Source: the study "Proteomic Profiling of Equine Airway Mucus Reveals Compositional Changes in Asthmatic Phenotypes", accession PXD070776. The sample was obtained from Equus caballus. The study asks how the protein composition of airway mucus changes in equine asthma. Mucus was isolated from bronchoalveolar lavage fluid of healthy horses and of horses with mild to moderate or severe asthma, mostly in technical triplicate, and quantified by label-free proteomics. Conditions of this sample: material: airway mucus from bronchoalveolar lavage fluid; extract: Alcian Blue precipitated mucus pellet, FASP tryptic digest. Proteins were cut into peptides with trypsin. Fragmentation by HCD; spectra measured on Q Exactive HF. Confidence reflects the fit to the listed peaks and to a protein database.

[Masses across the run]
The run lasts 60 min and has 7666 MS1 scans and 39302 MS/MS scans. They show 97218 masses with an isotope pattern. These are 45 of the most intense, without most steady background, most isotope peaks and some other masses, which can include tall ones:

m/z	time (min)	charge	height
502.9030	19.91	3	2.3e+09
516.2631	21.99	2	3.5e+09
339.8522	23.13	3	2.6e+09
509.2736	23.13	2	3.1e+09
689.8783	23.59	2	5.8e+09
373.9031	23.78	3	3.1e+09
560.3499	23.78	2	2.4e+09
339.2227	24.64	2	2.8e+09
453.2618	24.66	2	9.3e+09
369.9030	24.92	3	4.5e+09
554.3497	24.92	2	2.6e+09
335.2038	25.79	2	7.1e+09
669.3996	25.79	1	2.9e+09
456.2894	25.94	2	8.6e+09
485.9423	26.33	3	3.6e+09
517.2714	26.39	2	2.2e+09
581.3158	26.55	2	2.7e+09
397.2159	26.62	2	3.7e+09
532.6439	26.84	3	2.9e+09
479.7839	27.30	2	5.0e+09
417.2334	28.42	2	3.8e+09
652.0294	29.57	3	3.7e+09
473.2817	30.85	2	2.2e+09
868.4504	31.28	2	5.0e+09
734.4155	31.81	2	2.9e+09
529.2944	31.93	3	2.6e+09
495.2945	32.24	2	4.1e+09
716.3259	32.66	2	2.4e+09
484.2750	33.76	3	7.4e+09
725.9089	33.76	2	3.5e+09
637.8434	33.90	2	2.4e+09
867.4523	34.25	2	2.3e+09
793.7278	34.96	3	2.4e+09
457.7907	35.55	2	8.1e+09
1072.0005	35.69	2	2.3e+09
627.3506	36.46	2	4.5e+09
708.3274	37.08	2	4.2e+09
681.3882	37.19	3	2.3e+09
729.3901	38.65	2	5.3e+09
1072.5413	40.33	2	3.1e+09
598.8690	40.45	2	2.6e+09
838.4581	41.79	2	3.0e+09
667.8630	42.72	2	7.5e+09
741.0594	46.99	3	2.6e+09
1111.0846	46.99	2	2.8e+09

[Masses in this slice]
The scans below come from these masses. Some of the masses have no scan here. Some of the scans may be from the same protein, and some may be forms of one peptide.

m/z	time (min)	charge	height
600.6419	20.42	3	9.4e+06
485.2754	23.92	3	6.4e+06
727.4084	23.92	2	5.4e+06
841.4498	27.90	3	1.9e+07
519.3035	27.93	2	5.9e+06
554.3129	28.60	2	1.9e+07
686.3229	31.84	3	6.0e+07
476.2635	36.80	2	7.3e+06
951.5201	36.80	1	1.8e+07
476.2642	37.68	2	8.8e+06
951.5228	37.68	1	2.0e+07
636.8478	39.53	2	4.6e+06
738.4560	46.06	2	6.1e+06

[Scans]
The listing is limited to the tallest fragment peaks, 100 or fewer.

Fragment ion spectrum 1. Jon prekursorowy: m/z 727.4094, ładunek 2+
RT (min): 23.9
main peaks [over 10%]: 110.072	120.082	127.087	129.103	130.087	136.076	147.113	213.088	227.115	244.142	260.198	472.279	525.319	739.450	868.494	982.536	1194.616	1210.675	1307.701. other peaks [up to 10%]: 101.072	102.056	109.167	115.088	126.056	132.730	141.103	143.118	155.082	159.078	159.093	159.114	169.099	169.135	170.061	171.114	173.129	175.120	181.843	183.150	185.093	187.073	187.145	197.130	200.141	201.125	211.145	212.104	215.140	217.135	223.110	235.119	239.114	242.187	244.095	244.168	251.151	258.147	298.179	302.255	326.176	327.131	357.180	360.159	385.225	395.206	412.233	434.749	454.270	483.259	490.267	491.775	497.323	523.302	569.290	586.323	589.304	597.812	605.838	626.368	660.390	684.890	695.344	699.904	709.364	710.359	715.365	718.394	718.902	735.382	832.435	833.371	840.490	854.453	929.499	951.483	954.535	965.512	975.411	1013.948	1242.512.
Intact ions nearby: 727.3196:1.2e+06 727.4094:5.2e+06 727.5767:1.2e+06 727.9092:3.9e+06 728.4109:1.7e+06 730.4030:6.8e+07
Peaks accounted for: 147.113 y1+ +K; 260.198 y2+ +I; 472.279 y4+ +PD; 586.323 y5+ +N; 715.365 y6+ +E; 929.499 y8+ +TL; 1210.675 y11+ +PAI; 605.838 y11++; 244.142 b2+ +SR; 412.233 b4+ +PA; 525.319 b5+ +I; 626.368 b6+ +T; 739.450 b7+ +L; 868.494 b8+ +E; 434.749 b8++; 982.536 b9+ +N; 491.775 b9++; 1194.616 b11+ +PD; 597.812 b11++; 1307.701 b12+ +I; 129.103 y1-H2O+; 130.087 y1-NH3+; 242.187 y2-H2O+; 454.270 y4-H2O+; 227.115 b2-NH3+; 395.206 b4-NH3+; 965.512 b9-NH3+; 483.259 b9-NH3++; 589.304 b11-NH3++; 497.323 a5+; 954.535 a9+; 718.902 prec-NH3++; 141.103 int PA-CO; 169.099 int PA; 185.093 int PD-CO; 187.145 int IT-CO; 197.130 int IT-H2O; 212.104 int NP; 213.088 int PD; 215.140 int IT; 244.095 int EN; 326.176 int PDI; 327.131 int NPD; 357.180 int LEN; 102.056 imm(E)
Interpretation: SRPAITLENPDIK
Estimated confidence: near certain, 99%
Protein: NADH-cytochrome b5 reductase (CYB5R3, A0A9L0SKQ3)

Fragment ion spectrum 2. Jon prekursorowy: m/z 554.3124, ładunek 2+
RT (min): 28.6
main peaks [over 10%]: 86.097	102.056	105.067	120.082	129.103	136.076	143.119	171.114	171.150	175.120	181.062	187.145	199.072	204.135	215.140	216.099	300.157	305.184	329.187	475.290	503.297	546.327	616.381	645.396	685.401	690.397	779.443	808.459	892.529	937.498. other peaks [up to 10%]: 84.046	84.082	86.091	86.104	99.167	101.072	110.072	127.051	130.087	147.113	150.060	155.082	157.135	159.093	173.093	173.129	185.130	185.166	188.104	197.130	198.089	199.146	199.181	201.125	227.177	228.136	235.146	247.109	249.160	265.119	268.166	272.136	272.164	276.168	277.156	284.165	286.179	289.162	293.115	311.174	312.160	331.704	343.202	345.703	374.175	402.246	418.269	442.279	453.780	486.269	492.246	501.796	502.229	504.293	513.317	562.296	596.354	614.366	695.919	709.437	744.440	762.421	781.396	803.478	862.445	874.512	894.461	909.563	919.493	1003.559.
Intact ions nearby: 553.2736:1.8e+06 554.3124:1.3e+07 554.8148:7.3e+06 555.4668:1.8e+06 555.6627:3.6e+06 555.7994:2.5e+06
Peaks accounted for: 175.120 y1+ +R; 289.162 y2+ +N; 402.246 y3+ +L; 503.297 y4+ +T; 616.381 y5+ +L; 779.443 y6+ +Y; 892.529 y7+ +I; 216.099 b2+ +SQ; 329.187 b3+ +I; 492.246 b4+ +Y; 272.136 y2-NH3+; 486.269 y4-NH3+; 762.421 y6-NH3+; 874.512 y7-H2O+; 1003.559 y8-NH3+; 501.796 y8-H2O++; 198.089 b2-H2O+; 199.072 b2-NH3+; 311.174 b3-H2O+; 312.160 b3-NH3+; 188.104 a2+; 187.145 int LT-CO; 197.130 int LT-H2O; 215.140 int LT; 228.136 int LN; 249.160 int IY-CO; 277.156 int IY; 84.046 imm(Q-NH3); 86.097 imm(L/I); 101.072 imm(Q); 136.076 imm(Y)
Interpretation: SQIYLTLNR
Estimated confidence: near certain, 99%
Protein: Ig-like domain-containing protein (A0A5F5PY84)

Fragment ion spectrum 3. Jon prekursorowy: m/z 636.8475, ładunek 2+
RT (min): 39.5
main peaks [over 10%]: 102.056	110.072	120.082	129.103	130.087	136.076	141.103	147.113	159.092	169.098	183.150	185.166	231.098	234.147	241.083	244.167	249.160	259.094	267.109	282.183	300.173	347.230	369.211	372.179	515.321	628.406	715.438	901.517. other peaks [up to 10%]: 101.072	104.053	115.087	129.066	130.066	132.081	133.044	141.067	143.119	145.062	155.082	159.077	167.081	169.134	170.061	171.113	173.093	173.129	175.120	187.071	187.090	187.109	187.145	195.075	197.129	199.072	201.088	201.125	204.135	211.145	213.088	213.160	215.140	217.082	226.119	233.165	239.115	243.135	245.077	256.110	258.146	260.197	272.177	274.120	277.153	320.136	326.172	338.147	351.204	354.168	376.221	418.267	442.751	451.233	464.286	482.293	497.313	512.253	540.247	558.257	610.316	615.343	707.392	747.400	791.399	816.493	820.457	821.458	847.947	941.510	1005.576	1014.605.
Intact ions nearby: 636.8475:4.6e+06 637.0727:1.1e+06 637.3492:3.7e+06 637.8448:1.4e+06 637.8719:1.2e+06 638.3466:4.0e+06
Peaks accounted for: 147.113 y1+ +K; 234.147 y2+ +S; 347.230 y3+ +L; 418.267 y4+ +A; 515.321 y5+ +P; 628.406 y6+ +I; 715.438 y7+ +S; 901.517 y8+ +W; 1014.605 y9+ +L; 259.094 b2+ +EE; 372.179 b3+ +L; 558.257 b4+ +W; 129.103 y1-H2O+; 130.087 y1-NH3+; 497.313 y5-H2O+; 249.160 y5-H2O++; 442.751 y8-NH3++; 241.083 b2-H2O+; 354.168 b3-H2O+; 540.247 b4-H2O+; 102.056 a1+; 231.098 a2+; 141.103 int PA-CO; 169.098 int PA; 173.129 int SI-CO; 183.150 int IP-CO; 201.125 int SI; 211.145 int IP; 215.140 int EL-CO; 243.135 int EL; 256.110 int WS-H2O; 272.177 int LW-CO; 274.120 int WS; 282.183 int IPA; 300.173 int LW; 159.092 imm(W)
Interpretation: EELWSIPALSK
Estimated confidence: near certain, 99%
Protein: Apolipoprotein B receptor (APOBR, A0A9L0TJI5)

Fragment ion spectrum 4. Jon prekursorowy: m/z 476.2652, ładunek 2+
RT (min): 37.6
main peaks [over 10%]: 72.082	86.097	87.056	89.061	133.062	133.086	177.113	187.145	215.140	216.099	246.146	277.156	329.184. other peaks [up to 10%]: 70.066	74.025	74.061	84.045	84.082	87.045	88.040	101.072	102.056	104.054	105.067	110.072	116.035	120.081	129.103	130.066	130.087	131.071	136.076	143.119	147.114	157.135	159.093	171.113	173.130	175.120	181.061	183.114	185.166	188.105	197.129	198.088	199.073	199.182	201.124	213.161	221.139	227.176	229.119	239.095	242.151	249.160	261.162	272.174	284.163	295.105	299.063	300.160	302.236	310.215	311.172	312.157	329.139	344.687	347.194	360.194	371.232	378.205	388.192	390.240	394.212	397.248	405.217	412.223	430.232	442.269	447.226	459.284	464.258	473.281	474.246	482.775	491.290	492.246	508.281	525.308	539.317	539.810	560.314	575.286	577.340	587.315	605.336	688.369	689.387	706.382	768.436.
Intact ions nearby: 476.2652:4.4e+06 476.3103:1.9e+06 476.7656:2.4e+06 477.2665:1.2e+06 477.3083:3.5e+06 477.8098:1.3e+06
Relative to scan 2, this peptide measures about 156.09 Da lighter. Shared peaks include scan 2's b2+, b3+ and b4+. Shifted by that mass: scan 2's y3+ to 246.146 (y2+ here), y4+ to 347.194 (y3+ here).
Peaks accounted for: 133.062 y1+ +N; 246.146 y2+ +L; 347.194 y3+ +T; 216.099 b2+ +SQ; 329.184 b3+ +I; 492.246 b4+ +Y; 605.336 b5+ +L; 706.382 b6+ +T; 116.035 y1-NH3+; 229.119 y2-NH3+; 442.269 y4-H2O+; 198.088 b2-H2O+; 199.073 b2-NH3+; 311.172 b3-H2O+; 312.157 b3-NH3+; 688.369 b6-H2O+; 188.105 a2+; 577.340 a5+; 187.145 int LT-CO; 197.129 int LT-H2O; 215.140 int LT; 242.151 int QI; 249.160 int IY-CO; 277.156 int IY; 360.194 int YLT-H2O; 378.205 int YLT; 390.240 int IYL; 405.217 int QIY; 491.290 int IYLT; 74.061 imm(T); 84.045 imm(Q-NH3); 86.097 imm(L/I); 87.056 imm(N); 101.072 imm(Q); 136.076 imm(Y)
Interpretation: SQIYLTLN
Estimated confidence: near certain, 99%
Protein: Ig-like domain-containing protein (A0A5F5PY84)

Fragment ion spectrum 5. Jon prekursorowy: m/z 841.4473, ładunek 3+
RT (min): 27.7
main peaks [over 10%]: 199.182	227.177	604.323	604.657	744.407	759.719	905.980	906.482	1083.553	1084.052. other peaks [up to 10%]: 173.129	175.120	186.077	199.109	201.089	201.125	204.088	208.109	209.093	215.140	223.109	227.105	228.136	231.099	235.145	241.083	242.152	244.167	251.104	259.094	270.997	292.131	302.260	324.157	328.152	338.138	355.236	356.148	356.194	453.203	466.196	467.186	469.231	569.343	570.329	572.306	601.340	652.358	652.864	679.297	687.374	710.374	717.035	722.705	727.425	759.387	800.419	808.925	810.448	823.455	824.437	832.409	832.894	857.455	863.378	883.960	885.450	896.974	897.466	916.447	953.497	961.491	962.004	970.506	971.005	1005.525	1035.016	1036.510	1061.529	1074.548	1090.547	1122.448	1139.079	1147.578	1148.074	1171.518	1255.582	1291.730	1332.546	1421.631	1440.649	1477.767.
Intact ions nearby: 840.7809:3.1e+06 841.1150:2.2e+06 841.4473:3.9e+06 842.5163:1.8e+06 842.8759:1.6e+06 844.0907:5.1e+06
Peaks accounted for: 175.120 y1+ +R; 569.343 y5+; 953.497 y9+; 652.358 y12++ +PPR; 744.407 y14++ +PS; 808.925 y15++ +E; 857.455 y16++ +P; 905.980 y17++ +P; 970.506 y18++ +E; 1035.016 y19++ +E; 1083.553 y20++ +P; 722.705 y20+++; 1147.578 y21++ +Q; 227.177 b2+ +LL; 355.236 b3+ +Q; 710.374 b6+ +PEE; 897.466 b16++; 1074.548 b20++; 356.194 y3-NH3+; 228.136 y4-NH3++; 687.374 y13-NH3++; 800.419 y15-NH3++; 896.974 y17-H2O++; 961.491 y18-H2O++; 1139.079 y21-NH3++; 824.437 b15-NH3++; 199.182 a2+; 324.157 int EPP; 338.138 int PEE-H2O; 356.148 int PEE; 453.203 int PEEP; 679.297 int PEEPPE; 652.864 y12++ 13C; 906.482 y17++ 13C; 971.005 y18++ 13C; 1084.052 y20++ 13C; 1148.074 y21++ 13C
Interpretation: LLQPEEPPEPSPPRPEGTPVPTR selected as M+2
Estimated confidence: near certain, 99%
Protein: Apolipoprotein B receptor (APOBR, A0A9L0TJI5)

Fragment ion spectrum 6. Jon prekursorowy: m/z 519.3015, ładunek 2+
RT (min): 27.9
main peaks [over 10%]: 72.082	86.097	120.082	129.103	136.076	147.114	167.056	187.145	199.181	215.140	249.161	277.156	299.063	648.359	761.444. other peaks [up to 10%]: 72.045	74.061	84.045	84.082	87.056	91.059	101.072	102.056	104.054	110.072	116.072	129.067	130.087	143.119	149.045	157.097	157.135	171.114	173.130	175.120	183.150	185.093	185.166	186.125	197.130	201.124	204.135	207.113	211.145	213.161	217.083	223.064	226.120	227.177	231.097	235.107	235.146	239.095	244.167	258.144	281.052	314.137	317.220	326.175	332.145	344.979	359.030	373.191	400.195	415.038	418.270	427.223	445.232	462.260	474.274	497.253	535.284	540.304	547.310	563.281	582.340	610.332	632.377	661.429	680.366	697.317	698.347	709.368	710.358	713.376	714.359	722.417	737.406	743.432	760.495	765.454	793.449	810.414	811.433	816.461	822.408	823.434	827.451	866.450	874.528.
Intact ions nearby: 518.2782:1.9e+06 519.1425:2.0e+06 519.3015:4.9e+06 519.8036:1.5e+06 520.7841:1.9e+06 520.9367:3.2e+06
Peaks accounted for: 147.114 y1+ +K; 204.135 y2+ +G; 317.220 y3+ +L; 418.270 y4+ +T; 547.310 y5+ +E; 648.359 y6+ +T; 761.444 y7+ +I; 874.528 y8+ +I; 277.156 b2+ +YI; 129.103 y1-H2O+; 130.087 y1-NH3+; 186.125 y2-H2O+; 201.124 y4-NH3++; 743.432 y7-H2O+; 816.461 b7-H2O+; 249.161 a2+; 143.119 int LG-CO; 171.114 int LG; 187.145 int IT-CO; 197.130 int IT-H2O; 199.181 int II-CO; 215.140 int IT; 227.177 int II; 231.097 int TE; 314.137 int TET-H2O; 332.145 int TET; 445.232 int ITET; 74.061 imm(T); 84.045 imm(E-H2O); 84.082 imm(K-NH3); 86.097 imm(L/I); 102.056 imm(E); 136.076 imm(Y)
Interpretation: YIITETLGK
Estimated confidence: near certain, 99%
Protein: Secretoglobin family 1A member 1 (LOC102150542, A0A3Q2HLK8)

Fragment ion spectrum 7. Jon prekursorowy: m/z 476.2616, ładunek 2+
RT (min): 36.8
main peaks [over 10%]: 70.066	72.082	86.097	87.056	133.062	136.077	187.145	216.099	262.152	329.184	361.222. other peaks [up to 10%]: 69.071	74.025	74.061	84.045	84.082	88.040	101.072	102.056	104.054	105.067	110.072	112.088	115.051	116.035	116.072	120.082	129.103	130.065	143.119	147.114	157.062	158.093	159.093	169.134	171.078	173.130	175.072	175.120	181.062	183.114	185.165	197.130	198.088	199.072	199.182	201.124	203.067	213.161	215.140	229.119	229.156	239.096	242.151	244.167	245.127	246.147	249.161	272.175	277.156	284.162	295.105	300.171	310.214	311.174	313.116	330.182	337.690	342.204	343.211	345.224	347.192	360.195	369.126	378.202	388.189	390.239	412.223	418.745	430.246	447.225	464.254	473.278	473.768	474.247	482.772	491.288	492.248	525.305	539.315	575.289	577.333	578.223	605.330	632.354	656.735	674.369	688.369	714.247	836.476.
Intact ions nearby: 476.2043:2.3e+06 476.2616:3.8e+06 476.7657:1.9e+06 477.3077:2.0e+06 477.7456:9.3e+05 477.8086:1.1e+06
The same precursor as scan 4. The peaks in common include scan 4's b2+, b3+, b4+, b5+, y1+, y2+ and y3+.
Peaks accounted for: 133.062 y1+ +N; 246.147 y2+ +L; 347.192 y3+ +T; 216.099 b2+ +SQ; 329.184 b3+ +I; 492.248 b4+ +Y; 605.330 b5+ +L; 115.051 y1-H2O+; 116.035 y1-NH3+; 229.119 y2-NH3+; 198.088 b2-H2O+; 199.072 b2-NH3+; 311.174 b3-H2O+; 688.369 b6-H2O+; 464.254 a4+; 577.333 a5+; 187.145 int LT-CO; 197.130 int LT-H2O; 215.140 int LT; 242.151 int QI; 249.161 int IY-CO; 277.156 int IY; 360.195 int YLT-H2O; 378.202 int YLT; 390.239 int IYL; 491.288 int IYLT; 74.061 imm(T); 84.045 imm(Q-NH3); 86.097 imm(L/I); 87.056 imm(N); 101.072 imm(Q); 136.077 imm(Y)
Interpretation: SQIYLTLN
Estimated confidence: near certain, 99%
Protein: Ig-like domain-containing protein (A0A5F5PY84)

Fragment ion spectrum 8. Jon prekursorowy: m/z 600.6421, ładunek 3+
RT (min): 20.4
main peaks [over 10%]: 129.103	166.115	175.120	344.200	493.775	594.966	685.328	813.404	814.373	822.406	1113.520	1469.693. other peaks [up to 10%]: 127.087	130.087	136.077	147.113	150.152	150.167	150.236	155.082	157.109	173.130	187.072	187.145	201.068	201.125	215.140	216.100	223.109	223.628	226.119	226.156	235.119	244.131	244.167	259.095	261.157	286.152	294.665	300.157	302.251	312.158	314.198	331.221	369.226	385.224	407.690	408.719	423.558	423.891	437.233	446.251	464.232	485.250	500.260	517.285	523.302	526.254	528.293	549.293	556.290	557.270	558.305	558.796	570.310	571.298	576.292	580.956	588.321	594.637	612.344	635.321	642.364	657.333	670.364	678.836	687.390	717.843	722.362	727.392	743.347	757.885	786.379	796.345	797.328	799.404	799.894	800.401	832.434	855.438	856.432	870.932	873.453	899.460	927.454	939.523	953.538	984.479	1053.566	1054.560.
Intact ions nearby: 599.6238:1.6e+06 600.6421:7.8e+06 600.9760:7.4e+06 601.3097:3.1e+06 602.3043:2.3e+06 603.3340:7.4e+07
Peaks accounted for: 175.120 y1+ +R; 331.221 y2+ +R; 166.115 y2++; 446.251 y3+ +D; 223.628 y3++; 517.285 y4+ +A; 588.321 y5+ +A; 294.665 y5++; 687.390 y6+ +V; 344.200 y6++; 408.719 y7++ +E; 873.453 y8+ +G; 437.233 y8++; 493.775 y9++ +L; 722.362 y14++; 757.885 y15++ +A; 822.406 y16++ +E; 286.152 b2+ +RE; 485.250 b5+ +AGA; 556.290 b6+ +A; 685.328 b7+ +E; 814.373 b8+ +E; 407.690 b8++; 927.454 b9+ +L; 464.232 b9++; 984.479 b10+ +G; 1113.520 b11+ +E; 557.270 b11++; 1469.693 b15+; 813.404 b16++ +R; 157.109 y1-H2O+; 314.198 y2-NH3+; 500.260 y4-NH3+; 570.310 y5-H2O+; 571.298 y5-NH3+; 670.364 y6-NH3+; 799.404 y7-NH3+; 856.432 y8-NH3+; 549.293 y10-H2O++; 528.293 a6+; 657.333 a7+; 786.379 a8+; 899.460 a9+; 594.637 prec-H2O+++; 594.966 prec-NH3+++; 187.072 int GE; 259.095 int EE; 300.157 int ELG
Interpretation: REAGAAEELGEVAADRR
Estimated confidence: near certain, 99%
Protein: Apolipoprotein B receptor (APOBR, A0A9L0TJI5)

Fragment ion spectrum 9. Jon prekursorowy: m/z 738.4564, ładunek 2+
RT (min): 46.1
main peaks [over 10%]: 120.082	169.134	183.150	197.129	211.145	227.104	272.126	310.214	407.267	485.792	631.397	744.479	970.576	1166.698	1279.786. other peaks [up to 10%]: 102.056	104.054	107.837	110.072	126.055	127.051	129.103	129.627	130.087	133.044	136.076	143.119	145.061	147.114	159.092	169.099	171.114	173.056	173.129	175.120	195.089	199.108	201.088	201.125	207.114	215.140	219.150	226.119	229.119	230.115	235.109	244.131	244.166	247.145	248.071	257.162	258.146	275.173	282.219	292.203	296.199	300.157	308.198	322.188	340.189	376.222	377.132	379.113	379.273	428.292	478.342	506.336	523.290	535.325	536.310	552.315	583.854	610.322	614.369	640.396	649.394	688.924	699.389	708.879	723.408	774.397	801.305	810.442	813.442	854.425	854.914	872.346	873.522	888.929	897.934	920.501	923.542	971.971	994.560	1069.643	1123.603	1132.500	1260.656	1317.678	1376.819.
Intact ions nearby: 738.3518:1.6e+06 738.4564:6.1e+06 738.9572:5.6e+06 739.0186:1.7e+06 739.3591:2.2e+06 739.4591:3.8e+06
Peaks accounted for: 175.120 y1+ +R; 322.188 y2+ +F; 631.397 y5+ +PLV; 744.479 y6+ +I; 873.522 y7+ +E; 970.576 y8+ +P; 485.792 y8++; 1069.643 y9+ +V; 535.325 y9++; 1166.698 y10+ +P; 583.854 y10++; 1279.786 y11+ +L; 640.396 y11++; 688.924 y12++ +P; 197.129 b2+ +VP; 310.214 b3+ +L; 407.267 b4+ +P; 506.336 b5+ +V; 614.369 y5-NH3+; 292.203 b3-H2O+; 169.134 a2+; 282.219 a3+; 379.273 a4+; 478.342 a5+; 183.150 int PL-CO; 199.108 int PE-CO; 211.145 int PL; 219.150 int VF-CO; 227.104 int PE; 247.145 int VF; 308.198 int PLP; 340.189 int PEI; 536.310 int PVPEI; 649.394 int PEIPLV; 102.056 imm(E); 120.082 imm(F)
Interpretation: VPLPVPEIPLVFR
Estimated confidence: near certain, 99%
Protein: Interferon induced protein 35 (IFI35, A0A9L0T3W4)

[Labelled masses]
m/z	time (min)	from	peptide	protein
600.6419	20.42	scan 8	REAGAAEELGEVAADRR	APOBR
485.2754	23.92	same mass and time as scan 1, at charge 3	SRPAITLENPDIK	CYB5R3
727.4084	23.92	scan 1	SRPAITLENPDIK	CYB5R3
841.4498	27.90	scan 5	LLQPEEPPEPSPPRPEGTPVPTR selected as M+2	APOBR
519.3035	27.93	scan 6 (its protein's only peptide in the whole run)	YIITETLGK	Secretoglobin family 1A member 1 (A0A3Q2HLK8) (rests on one peptide)
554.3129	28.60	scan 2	SQIYLTLNR	Ig-like domain-containing protein (A0A5F5PY84)
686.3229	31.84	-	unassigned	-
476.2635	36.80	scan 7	SQIYLTLN	Ig-like domain-containing protein (A0A5F5PY84)
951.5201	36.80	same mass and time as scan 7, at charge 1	SQIYLTLN	Ig-like domain-containing protein (A0A5F5PY84)
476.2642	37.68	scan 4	SQIYLTLN	Ig-like domain-containing protein (A0A5F5PY84)
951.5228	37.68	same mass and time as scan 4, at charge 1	SQIYLTLN	Ig-like domain-containing protein (A0A5F5PY84)
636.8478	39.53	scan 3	EELWSIPALSK	APOBR
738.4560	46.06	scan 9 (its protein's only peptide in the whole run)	VPLPVPEIPLVFR	IFI35 (rests on one peptide)

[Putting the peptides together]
- Scans 2, 4 and 7: 2 peptides of Ig-like domain-containing protein (A0A5F5PY84). These scans cover residues 102-110 of its 128 residues.
- Scans 3, 5 and 8: 3 peptides of Apolipoprotein B receptor (APOBR, A0A9L0TJI5). These scans cover residues 40-56, 503-513 and 963-985 of its 1014 residues.